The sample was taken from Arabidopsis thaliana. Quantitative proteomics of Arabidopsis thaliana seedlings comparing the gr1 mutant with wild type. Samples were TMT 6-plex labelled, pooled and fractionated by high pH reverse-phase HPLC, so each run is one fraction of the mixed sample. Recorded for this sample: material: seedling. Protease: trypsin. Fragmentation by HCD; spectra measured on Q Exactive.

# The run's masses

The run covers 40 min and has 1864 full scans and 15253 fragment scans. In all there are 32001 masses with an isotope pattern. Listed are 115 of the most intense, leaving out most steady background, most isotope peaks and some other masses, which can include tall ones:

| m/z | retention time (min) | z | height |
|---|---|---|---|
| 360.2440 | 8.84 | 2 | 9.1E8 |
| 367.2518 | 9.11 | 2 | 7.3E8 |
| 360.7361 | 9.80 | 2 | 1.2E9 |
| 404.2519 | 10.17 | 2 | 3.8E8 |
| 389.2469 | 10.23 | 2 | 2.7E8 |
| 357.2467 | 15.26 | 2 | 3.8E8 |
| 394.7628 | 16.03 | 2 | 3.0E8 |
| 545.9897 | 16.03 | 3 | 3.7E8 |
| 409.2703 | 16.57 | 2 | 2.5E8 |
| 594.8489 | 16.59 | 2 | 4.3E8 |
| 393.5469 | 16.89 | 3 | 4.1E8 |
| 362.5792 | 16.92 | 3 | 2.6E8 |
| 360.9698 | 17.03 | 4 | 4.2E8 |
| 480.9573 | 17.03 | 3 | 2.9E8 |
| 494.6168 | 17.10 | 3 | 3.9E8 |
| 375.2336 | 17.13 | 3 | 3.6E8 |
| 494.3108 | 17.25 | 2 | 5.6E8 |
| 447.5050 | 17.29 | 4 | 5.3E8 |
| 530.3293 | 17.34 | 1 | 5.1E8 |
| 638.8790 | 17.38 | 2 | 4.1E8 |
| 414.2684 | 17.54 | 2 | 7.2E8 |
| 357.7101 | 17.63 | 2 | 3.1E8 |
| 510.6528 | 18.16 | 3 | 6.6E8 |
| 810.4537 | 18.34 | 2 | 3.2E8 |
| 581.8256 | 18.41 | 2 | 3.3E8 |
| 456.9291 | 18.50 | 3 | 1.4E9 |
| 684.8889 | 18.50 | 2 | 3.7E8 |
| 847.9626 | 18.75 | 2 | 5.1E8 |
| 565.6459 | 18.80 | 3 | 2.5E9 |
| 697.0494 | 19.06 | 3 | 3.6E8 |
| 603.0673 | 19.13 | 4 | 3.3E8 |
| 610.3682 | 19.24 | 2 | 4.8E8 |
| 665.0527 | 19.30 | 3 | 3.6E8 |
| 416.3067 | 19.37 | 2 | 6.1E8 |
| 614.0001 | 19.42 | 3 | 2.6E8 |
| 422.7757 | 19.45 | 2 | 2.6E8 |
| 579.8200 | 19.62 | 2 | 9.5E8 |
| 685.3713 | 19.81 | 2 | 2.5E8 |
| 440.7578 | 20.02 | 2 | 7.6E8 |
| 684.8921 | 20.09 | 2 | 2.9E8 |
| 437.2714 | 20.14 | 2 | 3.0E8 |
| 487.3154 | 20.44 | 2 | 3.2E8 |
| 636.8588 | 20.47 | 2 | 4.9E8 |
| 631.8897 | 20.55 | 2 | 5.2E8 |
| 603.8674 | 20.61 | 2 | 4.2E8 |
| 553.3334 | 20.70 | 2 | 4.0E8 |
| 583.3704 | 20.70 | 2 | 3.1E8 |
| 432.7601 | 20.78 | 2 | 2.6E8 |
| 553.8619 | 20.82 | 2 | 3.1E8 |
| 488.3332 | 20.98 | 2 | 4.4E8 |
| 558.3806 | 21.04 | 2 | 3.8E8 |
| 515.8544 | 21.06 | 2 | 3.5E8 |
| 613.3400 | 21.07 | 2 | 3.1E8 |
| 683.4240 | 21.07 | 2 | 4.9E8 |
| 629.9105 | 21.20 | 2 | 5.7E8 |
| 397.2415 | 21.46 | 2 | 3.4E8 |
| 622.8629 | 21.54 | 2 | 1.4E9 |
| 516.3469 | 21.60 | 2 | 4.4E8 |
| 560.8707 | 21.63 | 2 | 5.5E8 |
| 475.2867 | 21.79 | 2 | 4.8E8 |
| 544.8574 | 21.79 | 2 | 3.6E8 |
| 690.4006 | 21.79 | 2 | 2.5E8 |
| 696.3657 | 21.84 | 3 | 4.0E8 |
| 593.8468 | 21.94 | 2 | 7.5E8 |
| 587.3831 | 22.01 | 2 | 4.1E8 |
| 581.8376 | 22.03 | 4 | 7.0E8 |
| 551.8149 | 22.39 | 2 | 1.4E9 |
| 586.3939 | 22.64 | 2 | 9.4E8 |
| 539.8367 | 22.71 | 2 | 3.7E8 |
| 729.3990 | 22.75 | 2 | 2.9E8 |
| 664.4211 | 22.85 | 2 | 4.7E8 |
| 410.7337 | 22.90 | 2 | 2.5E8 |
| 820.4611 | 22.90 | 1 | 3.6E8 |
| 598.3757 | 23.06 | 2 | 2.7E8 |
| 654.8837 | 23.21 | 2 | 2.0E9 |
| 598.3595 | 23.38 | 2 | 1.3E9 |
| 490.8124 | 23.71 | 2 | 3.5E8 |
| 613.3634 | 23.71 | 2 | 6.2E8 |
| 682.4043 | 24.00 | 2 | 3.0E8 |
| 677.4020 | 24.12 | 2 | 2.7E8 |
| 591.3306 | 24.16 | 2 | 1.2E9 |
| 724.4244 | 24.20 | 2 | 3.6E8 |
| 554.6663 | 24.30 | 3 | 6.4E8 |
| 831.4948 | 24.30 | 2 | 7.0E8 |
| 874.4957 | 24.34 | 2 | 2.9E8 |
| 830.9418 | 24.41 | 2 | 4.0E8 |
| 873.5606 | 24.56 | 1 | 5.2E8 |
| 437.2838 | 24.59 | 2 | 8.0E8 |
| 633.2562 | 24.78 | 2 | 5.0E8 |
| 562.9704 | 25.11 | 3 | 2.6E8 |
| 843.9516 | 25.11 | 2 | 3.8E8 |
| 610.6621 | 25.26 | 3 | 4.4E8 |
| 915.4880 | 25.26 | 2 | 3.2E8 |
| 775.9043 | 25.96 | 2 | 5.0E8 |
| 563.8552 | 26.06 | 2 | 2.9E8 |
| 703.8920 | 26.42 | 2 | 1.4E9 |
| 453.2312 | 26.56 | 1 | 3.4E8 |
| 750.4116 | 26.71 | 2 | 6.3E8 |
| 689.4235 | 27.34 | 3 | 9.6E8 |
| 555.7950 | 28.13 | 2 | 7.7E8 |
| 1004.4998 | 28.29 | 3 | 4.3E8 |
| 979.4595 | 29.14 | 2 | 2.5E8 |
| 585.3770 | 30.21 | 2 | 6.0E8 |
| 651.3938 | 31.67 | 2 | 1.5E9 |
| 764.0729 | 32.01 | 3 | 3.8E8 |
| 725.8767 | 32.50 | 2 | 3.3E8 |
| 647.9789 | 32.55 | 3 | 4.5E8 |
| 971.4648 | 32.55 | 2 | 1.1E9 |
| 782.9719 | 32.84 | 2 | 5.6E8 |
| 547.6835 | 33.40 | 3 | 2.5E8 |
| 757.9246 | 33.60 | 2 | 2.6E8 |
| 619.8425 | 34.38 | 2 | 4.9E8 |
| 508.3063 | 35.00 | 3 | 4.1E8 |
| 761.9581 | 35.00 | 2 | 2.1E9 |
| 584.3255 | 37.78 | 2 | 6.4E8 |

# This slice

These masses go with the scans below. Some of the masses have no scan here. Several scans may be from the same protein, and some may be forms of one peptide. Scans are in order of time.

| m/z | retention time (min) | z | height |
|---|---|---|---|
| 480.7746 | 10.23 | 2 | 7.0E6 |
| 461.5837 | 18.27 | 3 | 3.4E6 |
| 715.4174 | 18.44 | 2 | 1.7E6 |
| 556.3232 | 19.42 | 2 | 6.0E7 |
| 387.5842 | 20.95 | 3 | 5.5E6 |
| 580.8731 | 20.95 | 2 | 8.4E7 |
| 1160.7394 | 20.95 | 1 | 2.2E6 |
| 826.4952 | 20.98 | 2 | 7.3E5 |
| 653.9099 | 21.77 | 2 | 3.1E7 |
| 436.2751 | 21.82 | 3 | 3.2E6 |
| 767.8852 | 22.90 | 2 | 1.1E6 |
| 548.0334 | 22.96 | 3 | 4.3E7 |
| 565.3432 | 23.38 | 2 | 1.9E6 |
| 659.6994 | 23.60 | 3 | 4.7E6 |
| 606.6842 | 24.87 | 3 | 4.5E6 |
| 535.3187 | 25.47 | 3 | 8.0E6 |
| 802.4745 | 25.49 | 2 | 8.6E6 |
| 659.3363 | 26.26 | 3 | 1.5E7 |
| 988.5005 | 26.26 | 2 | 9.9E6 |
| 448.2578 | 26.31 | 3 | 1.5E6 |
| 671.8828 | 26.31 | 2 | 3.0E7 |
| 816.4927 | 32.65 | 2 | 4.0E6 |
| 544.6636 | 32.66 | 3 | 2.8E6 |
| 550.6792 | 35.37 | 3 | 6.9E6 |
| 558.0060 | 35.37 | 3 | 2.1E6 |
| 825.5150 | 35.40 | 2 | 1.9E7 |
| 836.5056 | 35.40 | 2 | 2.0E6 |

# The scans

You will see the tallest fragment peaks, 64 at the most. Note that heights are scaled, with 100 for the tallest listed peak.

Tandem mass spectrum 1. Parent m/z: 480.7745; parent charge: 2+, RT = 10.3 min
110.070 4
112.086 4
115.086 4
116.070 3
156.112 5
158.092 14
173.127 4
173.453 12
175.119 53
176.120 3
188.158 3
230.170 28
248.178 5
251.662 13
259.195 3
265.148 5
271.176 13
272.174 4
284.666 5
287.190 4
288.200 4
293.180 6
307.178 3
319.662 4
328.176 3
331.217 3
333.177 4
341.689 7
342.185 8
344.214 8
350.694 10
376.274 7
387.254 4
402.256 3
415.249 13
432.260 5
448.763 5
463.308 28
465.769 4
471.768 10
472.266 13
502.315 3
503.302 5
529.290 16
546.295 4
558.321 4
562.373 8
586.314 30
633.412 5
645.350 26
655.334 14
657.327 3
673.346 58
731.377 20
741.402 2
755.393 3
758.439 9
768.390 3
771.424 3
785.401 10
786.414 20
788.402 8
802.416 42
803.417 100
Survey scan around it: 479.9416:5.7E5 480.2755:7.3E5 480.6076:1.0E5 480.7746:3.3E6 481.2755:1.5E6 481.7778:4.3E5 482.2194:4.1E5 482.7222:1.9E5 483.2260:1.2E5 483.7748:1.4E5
Peak identities: y1 +R at 175.119, y2 +L at 288.200, y4 +GS at 432.260, y5 +N at 546.295, b1 +[TMT6plex]-G at 287.190, b2 +G at 344.214, b3 +A at 415.249, b4 +N at 529.290, b5 +G at 586.314, b6 +S at 673.346, y1-NH3 at 158.092, y2-NH3 at 271.176, y7-NH3 at 657.327, b6-H2O at 655.334, a1 at 259.195, a3 at 387.254, a5 at 558.321, a6 at 645.350, precursor-H2O++ at 471.768, precursor-NH3++ at 472.266, immonium R-NH3 at 112.086, whole tag at 230.170
Candidate sequences:
1. [TMT6plex]-GGANGSLR - favoured
2. [TMT6plex]-GGANGSIR - outside chance
Protein: L-ascorbate peroxidase T, chloroplastic (APXT, Q42593) (or a close relative)

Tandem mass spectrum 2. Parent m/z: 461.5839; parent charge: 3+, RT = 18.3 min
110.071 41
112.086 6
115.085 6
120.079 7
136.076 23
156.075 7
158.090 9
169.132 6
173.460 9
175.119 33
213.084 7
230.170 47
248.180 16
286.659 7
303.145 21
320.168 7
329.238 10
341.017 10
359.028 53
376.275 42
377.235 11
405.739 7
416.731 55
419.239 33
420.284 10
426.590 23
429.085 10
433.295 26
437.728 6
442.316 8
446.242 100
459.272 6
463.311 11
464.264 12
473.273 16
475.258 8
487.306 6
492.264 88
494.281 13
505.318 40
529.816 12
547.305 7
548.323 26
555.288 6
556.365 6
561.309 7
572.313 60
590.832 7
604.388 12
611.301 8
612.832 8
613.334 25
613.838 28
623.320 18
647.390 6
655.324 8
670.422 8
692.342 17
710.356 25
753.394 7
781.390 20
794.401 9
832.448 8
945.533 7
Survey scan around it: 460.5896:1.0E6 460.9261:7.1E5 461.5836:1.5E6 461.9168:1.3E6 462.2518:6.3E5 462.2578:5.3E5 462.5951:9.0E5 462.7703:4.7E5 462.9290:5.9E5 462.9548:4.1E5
Peak identities: y1 +R at 175.119, y4 +VNS at 475.258, y5 +P at 572.313, y5++ at 286.659, y7++ +YR at 446.242, b1 +[TMT6plex]-F at 377.235, b2 +D at 492.264, b3 +Y at 655.324, b7++ at 561.309, y1-NH3 at 158.090, y5-NH3 at 555.288, y7-NH3++ at 437.728, b4-NH3 at 794.401, a2 at 464.264, immonium R-NH3 at 112.086, immonium F at 120.079, immonium Y at 136.076, whole tag at 230.170
Candidate sequences:
1. [TMT6plex]-FDYRPVNSR - secure
Protein: FT-interacting protein 4 (FTIP4, Q9C8H3)

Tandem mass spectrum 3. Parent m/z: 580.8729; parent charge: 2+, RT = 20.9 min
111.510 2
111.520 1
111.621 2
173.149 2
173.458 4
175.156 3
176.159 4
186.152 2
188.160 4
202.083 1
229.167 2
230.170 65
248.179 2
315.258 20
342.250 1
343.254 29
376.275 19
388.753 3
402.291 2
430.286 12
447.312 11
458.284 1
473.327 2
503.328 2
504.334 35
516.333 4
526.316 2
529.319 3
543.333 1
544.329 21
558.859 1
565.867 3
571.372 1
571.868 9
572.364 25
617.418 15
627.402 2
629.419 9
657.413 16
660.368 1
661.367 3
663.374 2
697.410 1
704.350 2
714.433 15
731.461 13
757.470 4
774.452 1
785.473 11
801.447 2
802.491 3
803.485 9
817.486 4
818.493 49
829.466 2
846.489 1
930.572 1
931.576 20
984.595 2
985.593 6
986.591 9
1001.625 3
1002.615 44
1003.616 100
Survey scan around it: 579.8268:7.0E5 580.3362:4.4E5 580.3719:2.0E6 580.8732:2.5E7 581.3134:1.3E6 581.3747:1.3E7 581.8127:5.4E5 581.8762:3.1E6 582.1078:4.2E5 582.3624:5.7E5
Peak identities: y1 +K[TMT6plex] at 376.275, y2 +A at 447.312, y3 +G at 504.334, y4 +L at 617.418, y5 +N at 731.461, y6 +S at 818.493, b1 +[TMT6plex]-L at 343.254, b2 +S at 430.286, b3 +N at 544.329, b4 +L at 657.413, b5 +G at 714.433, b6 +A at 785.473, b3-H2O at 526.316, b5-NH3 at 697.410, a1 at 315.258, a2 at 402.291, a3 at 516.333, a4 at 629.419, precursor-H2O++ at 571.868, precursor-NH3++ at 572.364, int. SN at 202.083, whole tag at 230.170
Candidate sequences:
1. [TMT6plex]-LSNLGAK[TMT6plex] - secure
Protein: L-ascorbate peroxidase T, chloroplastic (APXT, Q42593)

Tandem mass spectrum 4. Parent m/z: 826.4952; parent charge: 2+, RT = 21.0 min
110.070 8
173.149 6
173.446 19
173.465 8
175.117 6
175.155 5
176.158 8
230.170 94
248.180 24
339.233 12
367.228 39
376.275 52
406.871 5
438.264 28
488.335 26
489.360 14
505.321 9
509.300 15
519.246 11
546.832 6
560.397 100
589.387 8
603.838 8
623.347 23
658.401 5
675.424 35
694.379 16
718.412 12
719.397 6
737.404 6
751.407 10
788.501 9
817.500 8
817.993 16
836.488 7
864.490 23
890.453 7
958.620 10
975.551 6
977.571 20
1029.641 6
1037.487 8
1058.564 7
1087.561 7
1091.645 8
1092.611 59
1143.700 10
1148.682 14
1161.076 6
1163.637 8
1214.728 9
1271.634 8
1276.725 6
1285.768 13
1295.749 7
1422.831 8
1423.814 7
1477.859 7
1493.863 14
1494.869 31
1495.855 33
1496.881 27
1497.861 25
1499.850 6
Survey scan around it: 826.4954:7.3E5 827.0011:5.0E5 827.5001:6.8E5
Peak identities: y1 +K[TMT6plex] at 376.275, y2 +L at 489.360, y3 +A at 560.397, y4 +N[Deamidated] at 675.424, y5 +L at 788.501, y7 +GL at 958.620, y8 +A at 1029.641, y9 +N at 1143.700, y10 +A at 1214.728, y11 +A at 1285.768, b1 +[TMT6plex]-H at 367.228, b2 +A at 438.264, b3 +A at 509.300, b4 +N at 623.347, b5 +A at 694.379, b6 +G at 751.407, b7 +L at 864.490, b8 +L at 977.571, b9 +N[Deamidated] at 1092.611, b10 +A at 1163.637, b11 +L at 1276.725, y4-NH3 at 658.401, a1 at 339.233, precursor-H2O++ at 817.500, precursor-NH3++ at 817.993, immonium H at 110.070, whole tag at 230.170
Candidate sequences:
1. [TMT6plex]-HAANAGLLN[Deamidated]ALK[TMT6plex] - secure
Protein: L-ascorbate peroxidase T, chloroplastic (APXT, Q42593)

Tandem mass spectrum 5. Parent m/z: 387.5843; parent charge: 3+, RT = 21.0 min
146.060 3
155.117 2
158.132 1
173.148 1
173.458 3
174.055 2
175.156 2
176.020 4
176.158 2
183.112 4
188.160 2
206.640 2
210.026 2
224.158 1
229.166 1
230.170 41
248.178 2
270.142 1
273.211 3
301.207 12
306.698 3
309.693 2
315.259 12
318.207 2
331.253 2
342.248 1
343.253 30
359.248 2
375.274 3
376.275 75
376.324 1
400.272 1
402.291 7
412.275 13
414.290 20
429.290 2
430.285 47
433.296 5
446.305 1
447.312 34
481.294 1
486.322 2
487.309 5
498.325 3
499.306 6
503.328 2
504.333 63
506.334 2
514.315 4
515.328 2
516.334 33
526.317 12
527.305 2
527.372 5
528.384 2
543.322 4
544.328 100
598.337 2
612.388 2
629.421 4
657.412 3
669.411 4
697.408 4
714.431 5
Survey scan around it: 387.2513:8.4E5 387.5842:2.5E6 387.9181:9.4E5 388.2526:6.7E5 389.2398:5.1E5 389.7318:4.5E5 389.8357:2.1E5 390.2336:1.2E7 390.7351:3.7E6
The same neutral mass as scan 3, in a different charge state and at about the same time. The peaks in common include that scan's b1, b2, b3, b4, b5, y1, y2 and y3.
Peak identities: y1 +K[TMT6plex] at 376.275, y2 +A at 447.312, y2++ at 224.158, y3 +G at 504.333, b1 +[TMT6plex]-L at 343.253, b2 +S at 430.285, b3 +N at 544.328, b4 +L at 657.412, b5 +G at 714.431, y1-NH3 at 359.248, y3-H2O at 486.322, y3-NH3 at 487.309, b2-H2O at 412.275, b3-H2O at 526.317, b3-NH3 at 527.305, b5-NH3 at 697.408, a1 at 315.259, a2 at 402.291, a3 at 516.334, a4 at 629.421, whole tag at 230.170
Candidate sequences:
1. [TMT6plex]-LSNLGAK[TMT6plex] - secure
Protein: L-ascorbate peroxidase T, chloroplastic (APXT, Q42593)

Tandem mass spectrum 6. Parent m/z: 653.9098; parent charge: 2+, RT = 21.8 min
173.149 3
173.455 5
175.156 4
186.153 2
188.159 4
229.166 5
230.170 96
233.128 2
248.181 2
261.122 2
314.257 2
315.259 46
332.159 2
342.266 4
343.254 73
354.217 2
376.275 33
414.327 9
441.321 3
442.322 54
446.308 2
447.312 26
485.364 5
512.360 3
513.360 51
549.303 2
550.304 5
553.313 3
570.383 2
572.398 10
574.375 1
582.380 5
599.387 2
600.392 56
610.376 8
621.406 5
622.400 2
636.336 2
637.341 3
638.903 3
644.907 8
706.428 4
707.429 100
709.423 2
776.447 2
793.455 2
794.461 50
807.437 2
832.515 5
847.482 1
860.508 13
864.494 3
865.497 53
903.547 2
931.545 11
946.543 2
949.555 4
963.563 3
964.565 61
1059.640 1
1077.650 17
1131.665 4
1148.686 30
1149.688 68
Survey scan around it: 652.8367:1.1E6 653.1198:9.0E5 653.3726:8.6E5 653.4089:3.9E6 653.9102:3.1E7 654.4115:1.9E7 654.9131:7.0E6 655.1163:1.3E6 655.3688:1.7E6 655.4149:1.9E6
Peak identities: y1 +K[TMT6plex] at 376.275, y2 +A at 447.312, y3 +Y at 610.376, y4 +P at 707.429, y4++ at 354.217, y5 +S at 794.461, y6 +A at 865.497, y7 +V at 964.565, b1 +[TMT6plex]-I at 343.254, b2 +V at 442.322, b3 +A at 513.360, b4 +S at 600.392, b6 +PY at 860.508, b7 +A at 931.545, y5-H2O at 776.447, y6-H2O at 847.482, b4-H2O at 582.380, a1 at 315.259, a2 at 414.327, a3 at 485.364, a4 at 572.398, a6 at 832.515, a7 at 903.547, precursor-H2O++ at 644.907, int. PY-CO at 233.128, int. PY at 261.122, int. PYA at 332.159, whole tag at 230.170
Candidate sequences:
1. [TMT6plex]-IVASPYAK[TMT6plex] - secure
Protein: Dihydrolipoyllysine-residue acetyltransferase component 5 of pyruvate dehydrogenase complex, chloroplastic (EMB3003, Q9C8P0)

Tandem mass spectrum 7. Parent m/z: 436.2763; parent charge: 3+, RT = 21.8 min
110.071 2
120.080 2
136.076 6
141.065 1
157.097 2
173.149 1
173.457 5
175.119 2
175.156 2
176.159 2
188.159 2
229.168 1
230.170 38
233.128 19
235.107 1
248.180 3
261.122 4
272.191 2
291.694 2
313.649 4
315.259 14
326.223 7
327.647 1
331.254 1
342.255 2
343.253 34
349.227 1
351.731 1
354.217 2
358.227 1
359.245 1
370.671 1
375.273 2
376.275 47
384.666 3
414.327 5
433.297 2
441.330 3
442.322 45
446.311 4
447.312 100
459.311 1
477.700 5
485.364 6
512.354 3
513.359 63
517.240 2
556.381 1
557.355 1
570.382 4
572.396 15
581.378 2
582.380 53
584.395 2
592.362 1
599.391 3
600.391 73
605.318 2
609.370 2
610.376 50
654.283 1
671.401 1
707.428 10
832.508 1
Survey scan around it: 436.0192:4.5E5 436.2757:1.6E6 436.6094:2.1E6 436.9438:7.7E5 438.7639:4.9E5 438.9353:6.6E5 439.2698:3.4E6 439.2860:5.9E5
Same neutral mass as scan 6, at another charge and at about the same time. Recurring here: scan 6's b2, b3, b4, y1, y2, y3, y4 and y4++.
Peak identities: y1 +K[TMT6plex] at 376.275, y2 +A at 447.312, y3 +Y at 610.376, y4 +P at 707.428, y4++ at 354.217, b1 +[TMT6plex]-I at 343.253, b2 +V at 442.322, b3 +A at 513.359, b4 +S at 600.391, y1-NH3 at 359.245, y3-H2O at 592.362, b4-H2O at 582.380, a1 at 315.259, a2 at 414.327, a3 at 485.364, a4 at 572.396, int. PY-CO at 233.128, int. YA at 235.107, int. PY at 261.122, immonium Y at 136.076, whole tag at 230.170
Candidate sequences:
1. [TMT6plex]-IVASPYAK[TMT6plex] - secure
Protein: Dihydrolipoyllysine-residue acetyltransferase component 5 of pyruvate dehydrogenase complex, chloroplastic (EMB3003, Q9C8P0)

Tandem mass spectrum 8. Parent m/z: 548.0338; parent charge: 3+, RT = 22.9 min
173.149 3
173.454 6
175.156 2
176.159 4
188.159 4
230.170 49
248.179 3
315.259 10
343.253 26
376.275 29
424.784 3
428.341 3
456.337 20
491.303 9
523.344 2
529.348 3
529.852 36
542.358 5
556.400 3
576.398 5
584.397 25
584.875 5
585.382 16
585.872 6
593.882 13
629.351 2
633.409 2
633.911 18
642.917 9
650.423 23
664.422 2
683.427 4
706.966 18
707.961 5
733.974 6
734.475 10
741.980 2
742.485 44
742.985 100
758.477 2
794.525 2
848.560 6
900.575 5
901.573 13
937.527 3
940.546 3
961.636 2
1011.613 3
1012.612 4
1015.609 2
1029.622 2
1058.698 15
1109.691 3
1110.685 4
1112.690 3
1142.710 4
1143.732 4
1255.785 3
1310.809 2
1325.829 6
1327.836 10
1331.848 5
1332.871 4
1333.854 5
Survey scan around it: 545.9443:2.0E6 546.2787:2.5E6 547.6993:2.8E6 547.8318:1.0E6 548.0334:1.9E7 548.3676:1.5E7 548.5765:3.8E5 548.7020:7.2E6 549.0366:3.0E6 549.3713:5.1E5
Peak identities: y1 +K[TMT6plex] at 376.275, y2 +D at 491.303, y3 +K[TMT6plex] at 848.560, y3++ at 424.784, y4 +L at 961.636, y5 +P at 1058.698, y5++ at 529.852, y6++ +Q at 593.882, y7++ +I at 650.423, b1 +[TMT6plex]-L at 343.253, b2 +I at 456.337, b3 +Q at 584.397, b5 +PL at 794.525, b6++ +K[TMT6plex] at 576.398, b7++ +D at 633.911, y6-H2O++ at 584.875, b4-NH3 at 664.422, a1 at 315.259, a2 at 428.341, a3 at 556.400, precursor-NH3+++ at 542.358, int. PLK[TMT6plex]D at 683.427, whole tag at 230.170
Candidate sequences:
1. [TMT6plex]-LIQPLK[TMT6plex]DK[TMT6plex] - secure
Protein: L-ascorbate peroxidase T, chloroplastic (APXT, Q42593)

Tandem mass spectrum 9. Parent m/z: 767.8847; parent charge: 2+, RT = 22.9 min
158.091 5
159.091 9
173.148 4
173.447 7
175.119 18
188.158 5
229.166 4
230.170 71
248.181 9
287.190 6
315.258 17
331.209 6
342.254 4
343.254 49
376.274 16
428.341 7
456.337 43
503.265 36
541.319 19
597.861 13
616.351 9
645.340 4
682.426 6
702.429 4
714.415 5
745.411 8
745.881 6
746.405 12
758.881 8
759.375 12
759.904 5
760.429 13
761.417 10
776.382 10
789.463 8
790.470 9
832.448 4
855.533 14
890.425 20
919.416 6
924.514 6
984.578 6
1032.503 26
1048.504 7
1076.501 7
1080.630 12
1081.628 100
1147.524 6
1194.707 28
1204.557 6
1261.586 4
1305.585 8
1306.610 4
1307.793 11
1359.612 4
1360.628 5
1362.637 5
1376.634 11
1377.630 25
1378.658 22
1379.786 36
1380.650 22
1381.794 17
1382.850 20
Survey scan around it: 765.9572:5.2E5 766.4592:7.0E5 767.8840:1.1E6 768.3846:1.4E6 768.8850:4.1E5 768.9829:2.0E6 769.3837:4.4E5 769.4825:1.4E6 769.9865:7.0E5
Peak identities: y1 +R at 175.119, y3 +GV at 331.209, y5 +WQ at 645.340, y6 +N at 759.375, y7 +C[Carbamidomethyl] at 919.416, y8 +L at 1032.503, y9 +D at 1147.524, b1 +[TMT6plex]-G at 287.190, b3 +TD at 503.265, b4 +L at 616.351, b5 +C[Carbamidomethyl] at 776.382, b6 +N at 890.425, b7 +W at 1076.501, b8 +Q at 1204.557, b9 +G at 1261.586, b10 +V at 1360.628, y1-NH3 at 158.091, a7 at 1048.504, precursor-H2O++ at 758.881, immonium W at 159.091, whole tag at 230.170
Candidate sequences:
1. [TMT6plex]-GTDLC[Carbamidomethyl]NWQGVR - secure
Protein: Protein kinase domain-containing protein (At1g10850, A0A178WAS3)

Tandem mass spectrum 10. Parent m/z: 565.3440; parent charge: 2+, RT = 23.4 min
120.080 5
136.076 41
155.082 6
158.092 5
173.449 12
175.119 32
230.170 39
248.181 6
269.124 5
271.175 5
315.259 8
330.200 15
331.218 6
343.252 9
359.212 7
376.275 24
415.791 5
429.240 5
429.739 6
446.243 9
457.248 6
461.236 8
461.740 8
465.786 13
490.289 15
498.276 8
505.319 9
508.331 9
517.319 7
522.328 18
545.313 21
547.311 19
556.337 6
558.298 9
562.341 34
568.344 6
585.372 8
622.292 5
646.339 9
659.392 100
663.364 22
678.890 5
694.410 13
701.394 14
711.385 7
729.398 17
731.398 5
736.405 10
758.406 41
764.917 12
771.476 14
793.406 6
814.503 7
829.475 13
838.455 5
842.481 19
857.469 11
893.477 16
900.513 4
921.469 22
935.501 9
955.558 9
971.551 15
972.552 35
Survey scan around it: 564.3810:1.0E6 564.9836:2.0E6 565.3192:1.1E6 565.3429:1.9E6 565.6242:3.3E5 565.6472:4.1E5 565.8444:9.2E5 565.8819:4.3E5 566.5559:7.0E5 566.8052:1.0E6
Peak identities: y1 +R at 175.119, y5 at 585.372, y7 +SV at 771.476, b1 +[TMT6plex]-E at 359.212, b2 +S at 446.243, b3 +V at 545.313, b5 +PS at 729.398, b6 +L at 842.481, b7 +L at 955.558, y1-NH3 at 158.092, y2-NH3 at 271.175, y5-NH3 at 568.344, b5-H2O at 711.385, a1 at 331.218, a3 at 517.319, precursor-H2O++ at 556.337, whole tag at 230.170
Candidate sequences:
1. [TMT6plex]-ESVPSLLR - secure
Protein: Inositol 1,3,4-trisphosphate 5/6-kinase 4 (ITPK4, O80568)
Apparently also in the isolation window: [TMT6plex]-IM[Oxidation]GPNYIPGEK[TMT6plex] (3+), giving y1 at 376.275, b2 at 490.289, y2 at 505.319, b3 at 547.311, y3 at 562.341, y4 at 659.392, b5 at 758.406, b6 at 921.469

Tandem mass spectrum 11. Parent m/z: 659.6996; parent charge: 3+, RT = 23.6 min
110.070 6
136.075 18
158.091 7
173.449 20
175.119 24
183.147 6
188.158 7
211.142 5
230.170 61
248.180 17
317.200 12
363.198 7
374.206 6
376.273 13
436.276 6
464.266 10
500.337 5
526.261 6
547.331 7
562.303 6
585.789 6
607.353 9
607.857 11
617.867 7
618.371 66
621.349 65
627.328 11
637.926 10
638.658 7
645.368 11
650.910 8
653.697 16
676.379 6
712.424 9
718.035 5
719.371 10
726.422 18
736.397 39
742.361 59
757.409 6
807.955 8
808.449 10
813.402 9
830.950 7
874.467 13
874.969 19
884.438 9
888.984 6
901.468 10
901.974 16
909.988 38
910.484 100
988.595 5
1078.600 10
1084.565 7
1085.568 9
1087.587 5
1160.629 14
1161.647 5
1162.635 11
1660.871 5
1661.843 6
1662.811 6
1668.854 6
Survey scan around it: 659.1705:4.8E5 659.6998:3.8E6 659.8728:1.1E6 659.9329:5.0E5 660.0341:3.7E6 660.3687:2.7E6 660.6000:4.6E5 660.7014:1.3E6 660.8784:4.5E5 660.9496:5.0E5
Peak identities: y1 +R at 175.119, y3 +TS at 363.198, y4 +Y at 526.261, y6 +PI at 736.397, y7++ +K[TMT6plex] at 547.331, y9++ +AA at 618.371, y11++ +YD at 757.409, y12 +F at 1660.871, y12++ at 830.950, b1 +[TMT6plex]-S at 317.200, b2 +F at 464.266, b3 +Y at 627.328, b4 +D at 742.361, b5 +A at 813.402, b6 +A at 884.438, b7++ +K[TMT6plex] at 621.349, b9++ +PI at 726.422, b10++ +Y at 807.955, b12++ +TS at 901.974, y1-NH3 at 158.091, y6-NH3 at 719.371, a2 at 436.276, precursor-H2O+++ at 653.697, int. PI-CO at 183.147, int. PI at 211.142, int. PIY at 374.206, int. AAK[TMT6plex] at 500.337, immonium Y at 136.075, whole tag at 230.170, b10++ iso1 at 808.449
Candidate sequences:
1. [TMT6plex]-SFYDAAK[TMT6plex]PIYTSR - secure
Protein: Glucose-1-phosphate adenylyltransferase large subunit 1, chloroplastic (ADG2, P55229)

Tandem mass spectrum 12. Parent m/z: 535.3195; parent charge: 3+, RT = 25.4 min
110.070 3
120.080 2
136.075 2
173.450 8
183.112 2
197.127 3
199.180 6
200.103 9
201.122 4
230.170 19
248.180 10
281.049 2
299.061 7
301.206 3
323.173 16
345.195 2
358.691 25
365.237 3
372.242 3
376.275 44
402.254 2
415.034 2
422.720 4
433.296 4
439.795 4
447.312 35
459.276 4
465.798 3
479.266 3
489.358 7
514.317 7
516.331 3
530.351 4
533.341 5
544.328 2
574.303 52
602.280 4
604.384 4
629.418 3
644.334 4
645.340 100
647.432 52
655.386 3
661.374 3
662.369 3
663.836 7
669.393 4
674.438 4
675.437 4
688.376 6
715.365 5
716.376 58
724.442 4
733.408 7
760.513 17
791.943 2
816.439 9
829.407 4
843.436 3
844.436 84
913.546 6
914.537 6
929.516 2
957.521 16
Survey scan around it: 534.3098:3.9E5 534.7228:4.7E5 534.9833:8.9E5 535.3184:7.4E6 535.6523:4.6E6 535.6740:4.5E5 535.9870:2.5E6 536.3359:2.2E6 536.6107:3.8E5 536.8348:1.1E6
Peak identities: y1 +K[TMT6plex] at 376.275, y2 +A at 447.312, y4 +IS at 647.432, y5 +L at 760.513, b1 +[TMT6plex]-A at 301.206, b2 +A at 372.242, b3 +S at 459.276, b4 +D at 574.303, b5 +A at 645.340, b6 +A at 716.376, b7 +Q at 844.436, b8 +L at 957.521, y3-H2O at 516.331, y4-H2O at 629.418, a7 at 816.439, int. IS-H2O at 183.112, int. AQ at 200.103, int. IS at 201.122, whole tag at 230.170
Candidate sequences:
1. [TMT6plex]-AASDAAQLISAK[TMT6plex] - secure
Protein: L-ascorbate peroxidase T, chloroplastic (APXT, Q42593)

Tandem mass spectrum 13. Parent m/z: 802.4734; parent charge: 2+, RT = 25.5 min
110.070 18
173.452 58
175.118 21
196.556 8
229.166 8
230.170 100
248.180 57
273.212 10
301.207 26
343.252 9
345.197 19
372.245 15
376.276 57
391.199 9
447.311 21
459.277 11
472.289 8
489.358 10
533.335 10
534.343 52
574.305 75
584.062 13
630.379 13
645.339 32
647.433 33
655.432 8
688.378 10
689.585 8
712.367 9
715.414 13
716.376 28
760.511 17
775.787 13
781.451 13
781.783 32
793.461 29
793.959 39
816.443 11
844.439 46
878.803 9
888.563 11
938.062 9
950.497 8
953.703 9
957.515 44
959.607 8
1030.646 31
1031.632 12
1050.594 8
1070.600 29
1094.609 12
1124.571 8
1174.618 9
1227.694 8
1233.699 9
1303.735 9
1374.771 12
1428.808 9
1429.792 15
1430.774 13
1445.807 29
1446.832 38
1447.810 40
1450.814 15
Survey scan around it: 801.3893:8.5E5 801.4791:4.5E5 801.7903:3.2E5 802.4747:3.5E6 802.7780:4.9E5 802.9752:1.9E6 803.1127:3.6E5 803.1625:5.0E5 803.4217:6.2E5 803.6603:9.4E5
The same neutral mass as scan 12, in a different charge state and at about the same time. Recurring here: scan 12's b5, b6, b7, b8, y1, y2, y4 and y5.
Peak identities: y1 +K[TMT6plex] at 376.276, y2 +A at 447.311, y3 +S at 534.343, y4 +I at 647.433, y5 +L at 760.511, y6 +Q at 888.563, y7 +A at 959.607, y8 +A at 1030.646, y11 +ASD at 1303.735, b1 +[TMT6plex]-A at 301.207, b2 +A at 372.245, b3 +S at 459.277, b4 +D at 574.305, b5 +A at 645.339, b6 +A at 716.376, b7 +Q at 844.439, b8 +L at 957.515, b9 +I at 1070.600, a1 at 273.212, a6 at 688.378, a7 at 816.443, precursor-H2O++ at 793.461, precursor-NH3++ at 793.959, whole tag at 230.170
Candidate sequences:
1. [TMT6plex]-AASDAAQLISAK[TMT6plex] - secure
Protein: L-ascorbate peroxidase T, chloroplastic (APXT, Q42593)

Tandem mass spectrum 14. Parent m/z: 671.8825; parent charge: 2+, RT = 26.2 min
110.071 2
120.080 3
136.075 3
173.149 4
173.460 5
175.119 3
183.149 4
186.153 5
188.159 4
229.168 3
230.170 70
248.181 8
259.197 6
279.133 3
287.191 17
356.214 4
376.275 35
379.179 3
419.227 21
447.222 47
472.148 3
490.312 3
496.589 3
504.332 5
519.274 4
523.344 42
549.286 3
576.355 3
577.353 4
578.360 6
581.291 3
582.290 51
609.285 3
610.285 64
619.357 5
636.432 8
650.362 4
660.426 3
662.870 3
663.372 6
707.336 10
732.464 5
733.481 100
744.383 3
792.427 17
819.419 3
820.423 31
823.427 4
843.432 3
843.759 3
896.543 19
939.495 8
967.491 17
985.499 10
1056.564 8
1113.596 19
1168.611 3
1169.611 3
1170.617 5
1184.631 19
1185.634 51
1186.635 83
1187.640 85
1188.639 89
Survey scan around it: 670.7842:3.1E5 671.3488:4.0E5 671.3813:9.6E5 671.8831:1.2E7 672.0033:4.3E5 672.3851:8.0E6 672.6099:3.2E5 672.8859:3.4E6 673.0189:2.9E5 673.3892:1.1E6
Peak identities: y1 +K[TMT6plex] at 376.275, y2 +F at 523.344, y3 +I at 636.432, y4 +P at 733.481, y5 +Y at 896.543, y6 +C[Carbamidomethyl] at 1056.564, b1 +[TMT6plex]-G at 287.191, b2 +C[Carbamidomethyl] at 447.222, b3 +Y at 610.285, b4 +P at 707.336, b5 +I at 820.423, b6 +F at 967.491, a1 at 259.197, a2 at 419.227, a3 at 582.290, a5 at 792.427, a6 at 939.495, precursor-NH3++ at 663.372, immonium F at 120.080, immonium Y at 136.075, whole tag at 230.170
Candidate sequences:
1. [TMT6plex]-GC[Carbamidomethyl]YPIFK[TMT6plex] - secure
Protein: Large ribosomal subunit protein uL22c (rpl22, P56795)

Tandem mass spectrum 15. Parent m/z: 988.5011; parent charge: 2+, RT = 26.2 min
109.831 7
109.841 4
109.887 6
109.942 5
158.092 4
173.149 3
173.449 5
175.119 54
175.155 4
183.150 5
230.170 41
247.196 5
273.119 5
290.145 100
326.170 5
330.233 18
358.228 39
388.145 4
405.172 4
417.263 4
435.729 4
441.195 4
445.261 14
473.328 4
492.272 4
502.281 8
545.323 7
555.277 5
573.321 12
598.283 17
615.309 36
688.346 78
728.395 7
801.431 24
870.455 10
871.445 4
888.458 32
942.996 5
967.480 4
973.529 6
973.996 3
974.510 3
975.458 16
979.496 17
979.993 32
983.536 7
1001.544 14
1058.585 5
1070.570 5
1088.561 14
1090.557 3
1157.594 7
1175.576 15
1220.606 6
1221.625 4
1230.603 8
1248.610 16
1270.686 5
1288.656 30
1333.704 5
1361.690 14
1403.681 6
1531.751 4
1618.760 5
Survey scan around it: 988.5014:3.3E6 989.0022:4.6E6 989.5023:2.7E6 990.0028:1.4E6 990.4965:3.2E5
Peak identities: y1 +R at 175.119, y2 +D at 290.145, y3 +D at 405.172, y5 +PI at 615.309, y6 +I at 728.395, y8 +SC[Carbamidomethyl] at 975.458, y10 +SI at 1175.576, y11 +I at 1288.656, y12 +D at 1403.681, y14 +GA at 1531.751, y15 +S at 1618.760, b1 +[TMT6plex]-Q at 358.228, b2 +S at 445.261, b3 +G at 502.281, b4 +A at 573.321, b5 +D at 688.346, b6 +I at 801.431, b7 +S at 888.458, b8 +I at 1001.544, b10 +SC[Carbamidomethyl] at 1248.610, b11 +I at 1361.690, y1-NH3 at 158.092, y2-NH3 at 273.119, y3-NH3 at 388.145, y5-NH3 at 598.283, b7-H2O at 870.455, b8-H2O at 983.536, b9-H2O at 1070.570, b10-H2O at 1230.603, a1 at 330.233, a2 at 417.263, a4 at 545.323, a10 at 1220.606, a11 at 1333.704, precursor-H2O++ at 979.496, precursor-NH3++ at 979.993, int. PID at 326.170, int. PIDD at 441.195, whole tag at 230.170
Candidate sequences:
1. [TMT6plex]-QSGADISISC[Carbamidomethyl]IPIDDR - secure
Protein: Glucose-1-phosphate adenylyltransferase large subunit 1, chloroplastic (ADG2, P55229)

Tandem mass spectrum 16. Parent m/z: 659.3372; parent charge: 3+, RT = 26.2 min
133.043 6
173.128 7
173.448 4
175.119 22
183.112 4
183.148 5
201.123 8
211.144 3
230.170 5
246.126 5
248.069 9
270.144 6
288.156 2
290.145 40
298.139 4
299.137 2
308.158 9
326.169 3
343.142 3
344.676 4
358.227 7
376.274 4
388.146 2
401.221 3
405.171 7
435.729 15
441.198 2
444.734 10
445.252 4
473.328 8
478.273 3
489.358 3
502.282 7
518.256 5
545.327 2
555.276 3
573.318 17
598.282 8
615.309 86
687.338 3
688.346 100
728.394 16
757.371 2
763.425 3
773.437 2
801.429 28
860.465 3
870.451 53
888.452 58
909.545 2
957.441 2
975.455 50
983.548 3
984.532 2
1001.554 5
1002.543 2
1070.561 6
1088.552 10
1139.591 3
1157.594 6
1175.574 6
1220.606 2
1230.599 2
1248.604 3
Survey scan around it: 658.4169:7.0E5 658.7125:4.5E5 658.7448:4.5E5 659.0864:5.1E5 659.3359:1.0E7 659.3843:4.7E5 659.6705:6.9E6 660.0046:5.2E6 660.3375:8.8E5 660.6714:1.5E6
Same neutral mass as scan 15, in a different charge state and at about the same time. Shared peaks include scan 15's b10, y1, y2, y3, y5, y6, y8 and y10.
Peak identities: y1 +R at 175.119, y2 +D at 290.145, y3 +D at 405.171, y4 +I at 518.256, y5 +P at 615.309, y5++ at 308.158, y6 +I at 728.394, y8 +SC[Carbamidomethyl] at 975.455, y10 +SI at 1175.574, b1 +[TMT6plex]-Q at 358.227, b3 +SG at 502.282, b4 +A at 573.318, b5 +D at 688.346, b6 +I at 801.429, b8 +SI at 1001.554, b10 +SC[Carbamidomethyl] at 1248.604, y3-NH3 at 388.146, y5-NH3 at 598.282, y8-H2O at 957.441, y14-H2O++ at 757.371, b7-H2O at 870.451, b9-H2O at 1070.561, b10-H2O at 1230.599, a4 at 545.327, a6 at 773.437, a10 at 1220.606, int. IS-CO at 173.128, int. IS-H2O at 183.112, int. IP-CO at 183.148, int. IS at 201.123, int. IP at 211.144, int. SC[Carbamidomethyl] at 248.069, int. SIS-H2O at 270.144, int. SIS at 288.156, int. PID at 326.169, int. PIDD at 441.198, immonium C(cam) at 133.043, whole tag at 230.170
Candidate sequences:
1. [TMT6plex]-QSGADISISC[Carbamidomethyl]IPIDDR - secure
Protein: Glucose-1-phosphate adenylyltransferase large subunit 1, chloroplastic (ADG2, P55229)

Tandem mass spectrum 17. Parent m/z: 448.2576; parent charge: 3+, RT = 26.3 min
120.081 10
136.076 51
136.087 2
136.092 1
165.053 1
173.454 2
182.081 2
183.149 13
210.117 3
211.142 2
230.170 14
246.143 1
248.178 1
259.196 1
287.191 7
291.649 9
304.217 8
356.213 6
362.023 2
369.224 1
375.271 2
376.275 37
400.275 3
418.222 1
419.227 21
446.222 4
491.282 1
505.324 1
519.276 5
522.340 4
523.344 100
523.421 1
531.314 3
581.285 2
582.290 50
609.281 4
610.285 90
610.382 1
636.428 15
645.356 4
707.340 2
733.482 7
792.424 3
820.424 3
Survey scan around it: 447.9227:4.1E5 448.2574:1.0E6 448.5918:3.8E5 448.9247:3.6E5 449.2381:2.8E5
Same neutral mass as scan 14, in a different charge state and at about the same time. Recurring here: scan 14's b1, b3, b4, b5, y1, y2, y3 and y4.
Peak identities: y1 +K[TMT6plex] at 376.275, y2 +F at 523.344, y3 +I at 636.428, y4 +P at 733.482, b1 +[TMT6plex]-G at 287.191, b3 +C[Carbamidomethyl]Y at 610.285, b4 +P at 707.340, b5 +I at 820.424, a1 at 259.196, a2 at 419.227, a3 at 582.290, a5 at 792.424, int. PI-CO at 183.149, int. PI at 211.142, immonium F at 120.081, immonium Y at 136.076, whole tag at 230.170
Candidate sequences:
1. [TMT6plex]-GC[Carbamidomethyl]YPIFK[TMT6plex] - secure
Protein: Large ribosomal subunit protein uL22c (rpl22, P56795)

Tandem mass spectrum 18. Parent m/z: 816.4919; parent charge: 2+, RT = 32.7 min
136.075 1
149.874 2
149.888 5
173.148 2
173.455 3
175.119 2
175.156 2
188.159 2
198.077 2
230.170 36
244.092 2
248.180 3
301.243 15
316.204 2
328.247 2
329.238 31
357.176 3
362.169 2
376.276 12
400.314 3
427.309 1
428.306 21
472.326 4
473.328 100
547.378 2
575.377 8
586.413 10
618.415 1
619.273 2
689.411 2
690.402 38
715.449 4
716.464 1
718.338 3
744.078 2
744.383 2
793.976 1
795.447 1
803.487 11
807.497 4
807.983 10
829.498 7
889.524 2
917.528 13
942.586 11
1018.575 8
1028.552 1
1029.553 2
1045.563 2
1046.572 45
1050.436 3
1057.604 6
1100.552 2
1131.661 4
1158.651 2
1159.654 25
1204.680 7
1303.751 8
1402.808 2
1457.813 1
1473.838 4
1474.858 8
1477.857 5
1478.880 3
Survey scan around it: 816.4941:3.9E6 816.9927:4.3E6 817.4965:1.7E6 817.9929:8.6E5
Peak identities: y1 +K[TMT6plex] at 376.276, y2 +P at 473.328, y3 +I at 586.413, y4 +E at 715.449, y5 +N at 829.498, y6 +L at 942.586, y7 +D at 1057.604, y8 +F at 1204.680, y9 +V at 1303.751, b1 +[TMT6plex]-V at 329.238, b2 +V at 428.306, b3 +F at 575.377, b4 +D at 690.402, b5 +L at 803.487, b6 +N at 917.528, b7 +E at 1046.572, b8 +I at 1159.654, b7-H2O at 1028.552, b7-NH3 at 1029.553, a1 at 301.243, a2 at 400.314, a3 at 547.378, a7 at 1018.575, a8 at 1131.661, precursor-NH3++ at 807.983, int. NE at 244.092, int. LNE at 357.176, int. VFD at 362.169, whole tag at 230.170
Candidate sequences:
1. [TMT6plex]-VVFDLNEIPK[TMT6plex] - secure
Protein: FT-interacting protein 4 (FTIP4, Q9C8H3)

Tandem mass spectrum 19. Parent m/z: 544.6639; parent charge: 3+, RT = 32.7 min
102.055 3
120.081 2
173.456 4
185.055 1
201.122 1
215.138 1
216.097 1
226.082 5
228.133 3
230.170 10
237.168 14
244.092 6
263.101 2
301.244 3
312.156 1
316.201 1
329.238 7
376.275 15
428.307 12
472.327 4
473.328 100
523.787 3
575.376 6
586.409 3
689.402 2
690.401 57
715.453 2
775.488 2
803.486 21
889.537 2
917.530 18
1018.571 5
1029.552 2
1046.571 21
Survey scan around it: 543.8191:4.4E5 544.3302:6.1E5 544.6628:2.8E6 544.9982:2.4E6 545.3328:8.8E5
Same neutral mass as scan 18, at another charge and at about the same time. Recurring here: scan 18's b4, b5, b6, b7, y1, y2, y3 and y4.
Peak identities: y1 +K[TMT6plex] at 376.275, y2 +P at 473.328, y2++ at 237.168, y3 +I at 586.409, y4 +E at 715.453, b1 +[TMT6plex]-V at 329.238, b2 +V at 428.307, b3 +F at 575.376, b4 +D at 690.401, b5 +L at 803.486, b6 +N at 917.530, b7 +E at 1046.571, b7-NH3 at 1029.552, a1 at 301.244, a5 at 775.488, a6 at 889.537, a7 at 1018.571, int. NE-CO at 216.097, int. NE-H2O at 226.082, int. LN at 228.133, int. NE at 244.092, int. FD at 263.101, immonium E at 102.055, immonium F at 120.081, whole tag at 230.170
Candidate sequences:
1. [TMT6plex]-VVFDLNEIPK[TMT6plex] - secure
Protein: FT-interacting protein 4 (FTIP4, Q9C8H3)

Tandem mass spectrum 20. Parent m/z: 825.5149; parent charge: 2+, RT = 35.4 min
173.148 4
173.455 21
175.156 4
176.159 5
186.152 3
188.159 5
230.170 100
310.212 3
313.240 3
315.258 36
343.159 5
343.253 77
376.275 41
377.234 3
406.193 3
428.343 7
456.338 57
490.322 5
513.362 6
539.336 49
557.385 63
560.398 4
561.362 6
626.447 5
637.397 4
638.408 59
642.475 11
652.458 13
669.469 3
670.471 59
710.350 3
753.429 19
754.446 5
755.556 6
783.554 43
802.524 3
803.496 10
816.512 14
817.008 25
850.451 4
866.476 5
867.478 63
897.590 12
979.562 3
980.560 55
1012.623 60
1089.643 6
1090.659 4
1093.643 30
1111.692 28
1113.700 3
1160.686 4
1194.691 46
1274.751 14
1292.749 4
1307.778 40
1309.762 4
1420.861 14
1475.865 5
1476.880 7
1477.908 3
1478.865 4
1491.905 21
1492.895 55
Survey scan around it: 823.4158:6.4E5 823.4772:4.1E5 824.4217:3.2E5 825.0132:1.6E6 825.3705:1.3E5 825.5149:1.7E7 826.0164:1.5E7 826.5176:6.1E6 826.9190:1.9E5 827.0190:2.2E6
Peak identities: y1 +K[TMT6plex] at 376.275, y2 +Y at 539.336, y3 +V at 638.408, y4 +D at 753.429, y5 +N at 867.478, y6 +I at 980.560, y7 +L at 1093.643, y8 +T at 1194.691, y9 +L at 1307.778, b1 +[TMT6plex]-L at 343.253, b2 +L at 456.338, b3 +T at 557.385, b4 +L at 670.471, b5 +I at 783.554, b6 +N at 897.590, b7 +D at 1012.623, b8 +V at 1111.692, b9 +Y at 1274.751, y5-NH3 at 850.451, b4-H2O at 652.458, a1 at 315.258, a2 at 428.343, a4 at 642.475, a5 at 755.556, precursor-H2O++ at 816.512, precursor-NH3++ at 817.008, int. IND at 343.159, whole tag at 230.170
Candidate sequences:
1. [TMT6plex]-LLTLINDVYK[TMT6plex] - secure
Protein: Eukaryotic translation initiation factor 3 subunit F (TIF3F1, O04202)
Apparently also in the isolation window: [TMT6plex]-FIAPVFADLAK[TMT6plex] (2+), giving b2 at 490.322, y3 at 560.398, b3 at 561.362, y8 at 1089.643, y9 at 1160.686

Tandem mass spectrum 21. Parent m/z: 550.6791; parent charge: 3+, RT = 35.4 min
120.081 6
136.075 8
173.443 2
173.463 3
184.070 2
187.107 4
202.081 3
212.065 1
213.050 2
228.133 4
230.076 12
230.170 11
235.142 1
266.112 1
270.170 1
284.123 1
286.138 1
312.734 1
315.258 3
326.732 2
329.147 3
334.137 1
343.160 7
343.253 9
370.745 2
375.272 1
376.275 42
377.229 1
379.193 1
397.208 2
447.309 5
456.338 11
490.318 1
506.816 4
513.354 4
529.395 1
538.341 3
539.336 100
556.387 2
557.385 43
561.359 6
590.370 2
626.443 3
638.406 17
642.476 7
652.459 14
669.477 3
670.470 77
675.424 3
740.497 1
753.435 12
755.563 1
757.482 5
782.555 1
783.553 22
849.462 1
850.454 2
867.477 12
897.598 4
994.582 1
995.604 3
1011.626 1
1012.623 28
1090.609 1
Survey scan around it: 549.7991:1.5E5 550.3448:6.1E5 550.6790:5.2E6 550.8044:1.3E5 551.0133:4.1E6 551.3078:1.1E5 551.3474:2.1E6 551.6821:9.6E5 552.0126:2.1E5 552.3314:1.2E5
Same neutral mass as scan 20, in a different charge state and at about the same time. The peaks in common include scan 20's b5, b6, b7, y1, y2, y3, y4 and y5.
Peak identities: y1 +K[TMT6plex] at 376.275, y2 +Y at 539.336, y2++ at 270.170, y3 +V at 638.406, y4 +D at 753.435, y5 +N at 867.477, b1 +[TMT6plex]-L at 343.253, b2 +L at 456.338, b3 +T at 557.385, b4 +L at 670.470, b5 +I at 783.553, b6 +N at 897.598, b7 +D at 1012.623, y5-H2O at 849.462, y5-NH3 at 850.454, b4-H2O at 652.459, b7-NH3 at 995.604, a1 at 315.258, a3 at 529.395, a4 at 642.476, a5 at 755.563, int. ND-CO at 202.081, int. IN at 228.133, int. ND at 230.076, int. NDV at 329.147, int. IND at 343.160, immonium Y at 136.075, whole tag at 230.170
Candidate sequences:
1. [TMT6plex]-LLTLINDVYK[TMT6plex] - secure
Protein: Eukaryotic translation initiation factor 3 subunit F (TIF3F1, O04202)
Apparently also in the isolation window: [TMT6plex]-FIAPVFADLAK[TMT6plex] (3+), giving y2 at 447.309, b3 at 561.359, y4 at 675.424, b5 at 757.482, b8 at 1090.609

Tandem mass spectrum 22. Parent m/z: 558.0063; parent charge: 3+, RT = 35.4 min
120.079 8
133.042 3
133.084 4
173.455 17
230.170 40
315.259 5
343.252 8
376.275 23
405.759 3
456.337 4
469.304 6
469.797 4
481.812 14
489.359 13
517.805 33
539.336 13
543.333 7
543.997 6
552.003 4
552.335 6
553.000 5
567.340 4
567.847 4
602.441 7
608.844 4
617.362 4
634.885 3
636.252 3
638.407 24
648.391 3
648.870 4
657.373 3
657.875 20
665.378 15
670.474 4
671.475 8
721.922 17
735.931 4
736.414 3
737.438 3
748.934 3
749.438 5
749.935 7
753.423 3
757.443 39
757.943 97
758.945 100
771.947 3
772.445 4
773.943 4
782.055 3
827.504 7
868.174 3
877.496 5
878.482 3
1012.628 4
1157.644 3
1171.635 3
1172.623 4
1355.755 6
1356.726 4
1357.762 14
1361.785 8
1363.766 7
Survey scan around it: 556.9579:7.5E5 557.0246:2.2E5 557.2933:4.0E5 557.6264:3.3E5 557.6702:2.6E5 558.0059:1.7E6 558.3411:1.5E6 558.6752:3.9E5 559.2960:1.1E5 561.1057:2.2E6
Relative to scan 21, the neutral mass is about 21.98 Da heavier. Recurring here: that scan's b1, b2, b4, y1, y2 and y3.
Peak identities: y1 +K[TMT6plex] at 376.275, y2 +Y at 539.336, y3 +V at 638.407, y8++ at 608.844, y9++ +L at 665.378, b1 +[TMT6plex]-L at 343.252, b2 +L at 456.337, b4 +TL at 670.474, a1 at 315.259, precursor-H2O+++ at 552.003, precursor-NH3+++ at 552.335, whole tag at 230.170
Candidate sequences:
1. [TMT6plex]-LLTLINDVYK[TMT6plex], carrying a sodium ion in place of a proton (+21.982 Da) at an undetermined site - probable
Protein: Eukaryotic translation initiation factor 3 subunit F (TIF3F1, O04202)

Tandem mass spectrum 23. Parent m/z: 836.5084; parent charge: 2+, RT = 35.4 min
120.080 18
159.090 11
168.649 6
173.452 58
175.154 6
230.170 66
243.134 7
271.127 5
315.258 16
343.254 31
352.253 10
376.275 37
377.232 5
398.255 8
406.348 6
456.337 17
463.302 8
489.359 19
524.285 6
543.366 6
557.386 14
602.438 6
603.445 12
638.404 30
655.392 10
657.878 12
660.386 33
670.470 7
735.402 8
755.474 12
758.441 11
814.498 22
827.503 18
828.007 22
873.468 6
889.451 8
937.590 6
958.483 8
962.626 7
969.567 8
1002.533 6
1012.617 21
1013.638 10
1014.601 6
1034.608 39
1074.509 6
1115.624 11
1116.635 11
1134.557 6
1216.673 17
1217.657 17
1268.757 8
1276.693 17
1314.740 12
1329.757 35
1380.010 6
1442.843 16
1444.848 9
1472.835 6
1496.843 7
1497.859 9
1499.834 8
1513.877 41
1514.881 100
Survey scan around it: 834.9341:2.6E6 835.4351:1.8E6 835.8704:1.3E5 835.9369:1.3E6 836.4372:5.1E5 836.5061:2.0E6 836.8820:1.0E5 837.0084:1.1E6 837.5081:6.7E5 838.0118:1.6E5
Same neutral mass as scan 22, at another charge and at about the same time. The peaks in common include scan 22's b1, b2, b4, y1 and y3.
Peak identities: y1 +K[TMT6plex] at 376.275, y3 +VY at 638.404, y5 +ND[Cation:Na] at 889.451, y6 +I at 1002.533, y7 +L at 1115.624, y8 +T at 1216.673, y9 +L at 1329.757, b1 +[TMT6plex]-L at 343.254, b2 +L at 456.337, b3 +T at 557.386, b4 +L at 670.470, b7 +IND[Cation:Na] at 1034.608, b8-NH3 at 1116.635, a1 at 315.258, precursor-H2O++ at 827.503, whole tag at 230.170, precursor-H2O++ iso1 at 828.007
Candidate sequences:
1. [TMT6plex]-LLTLINDVYK[TMT6plex] with a sodium ion in place of a proton (+21.982 Da) (unlocalised) - probable
Protein: Eukaryotic translation initiation factor 3 subunit F (TIF3F1, O04202)

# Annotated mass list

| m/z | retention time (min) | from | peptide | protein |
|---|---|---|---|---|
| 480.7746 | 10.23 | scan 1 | [TMT6plex]-GGANGSLR (I or L uncertain) | APXT (or a close relative) |
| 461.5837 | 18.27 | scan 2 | [TMT6plex]-FDYRPVNSR | FTIP4 |
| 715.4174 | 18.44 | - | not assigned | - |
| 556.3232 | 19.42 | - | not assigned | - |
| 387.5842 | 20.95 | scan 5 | [TMT6plex]-LSNLGAK[TMT6plex] | APXT |
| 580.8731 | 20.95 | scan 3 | [TMT6plex]-LSNLGAK[TMT6plex] | APXT |
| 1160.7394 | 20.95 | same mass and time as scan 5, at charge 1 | [TMT6plex]-LSNLGAK[TMT6plex] | APXT |
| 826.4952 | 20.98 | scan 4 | [TMT6plex]-HAANAGLLN[Deamidated]ALK[TMT6plex] | APXT |
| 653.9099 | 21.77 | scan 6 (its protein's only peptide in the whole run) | [TMT6plex]-IVASPYAK[TMT6plex] | EMB3003 (rests on one peptide) |
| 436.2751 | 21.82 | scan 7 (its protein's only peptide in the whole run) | [TMT6plex]-IVASPYAK[TMT6plex] | EMB3003 (rests on one peptide) |
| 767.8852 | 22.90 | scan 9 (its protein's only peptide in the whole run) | [TMT6plex]-GTDLC[Carbamidomethyl]NWQGVR | Protein kinase domain-containing protein (A0A178WAS3) (rests on one peptide) |
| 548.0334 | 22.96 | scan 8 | [TMT6plex]-LIQPLK[TMT6plex]DK[TMT6plex] | APXT |
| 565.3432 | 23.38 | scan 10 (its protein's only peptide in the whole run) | [TMT6plex]-ESVPSLLR | ITPK4 (rests on one peptide) |
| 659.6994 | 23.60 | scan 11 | [TMT6plex]-SFYDAAK[TMT6plex]PIYTSR | ADG2 |
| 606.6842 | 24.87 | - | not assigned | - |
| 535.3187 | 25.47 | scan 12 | [TMT6plex]-AASDAAQLISAK[TMT6plex] | APXT |
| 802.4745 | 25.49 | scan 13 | [TMT6plex]-AASDAAQLISAK[TMT6plex] | APXT |
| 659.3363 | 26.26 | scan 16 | [TMT6plex]-QSGADISISC[Carbamidomethyl]IPIDDR | ADG2 |
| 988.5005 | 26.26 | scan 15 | [TMT6plex]-QSGADISISC[Carbamidomethyl]IPIDDR | ADG2 |
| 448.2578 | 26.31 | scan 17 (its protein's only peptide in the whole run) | [TMT6plex]-GC[Carbamidomethyl]YPIFK[TMT6plex] | rpl22 (rests on one peptide) |
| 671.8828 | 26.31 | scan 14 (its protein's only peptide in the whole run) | [TMT6plex]-GC[Carbamidomethyl]YPIFK[TMT6plex] | rpl22 (rests on one peptide) |
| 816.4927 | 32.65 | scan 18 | [TMT6plex]-VVFDLNEIPK[TMT6plex] | FTIP4 |
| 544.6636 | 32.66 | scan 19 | [TMT6plex]-VVFDLNEIPK[TMT6plex] | FTIP4 |
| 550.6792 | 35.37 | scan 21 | [TMT6plex]-LLTLINDVYK[TMT6plex] | TIF3F1 |
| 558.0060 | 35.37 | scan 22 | [TMT6plex]-LLTLINDVYK[TMT6plex] with a sodium ion in place of a proton (+21.982 Da) (unlocalised) | TIF3F1 |
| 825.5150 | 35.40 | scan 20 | [TMT6plex]-LLTLINDVYK[TMT6plex] | TIF3F1 |
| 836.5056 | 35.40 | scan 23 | [TMT6plex]-LLTLINDVYK[TMT6plex] with a sodium ion in place of a proton (+21.982 Da) (unlocalised) | TIF3F1 |

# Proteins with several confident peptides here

- Scans 1, 3, 4, 5, 8, 12 and 13: 5 peptides of L-ascorbate peroxidase T, chloroplastic (APXT, Q42593). These scans cover residues 79-90, 128-135, 142-161 and 336-342 of its 426 residues. 1 of the peptides could also come from a close relative.
- Scans 2, 18 and 19: 2 peptides of FT-interacting protein 4 (FTIP4, Q9C8H3). These scans cover residues 120-129 and 295-303 of its 776 residues.
- Scans 11, 15 and 16: 2 peptides of Glucose-1-phosphate adenylyltransferase large subunit 1, chloroplastic (ADG2, P55229). These scans cover residues 234-249 and 374-386 of its 522 residues.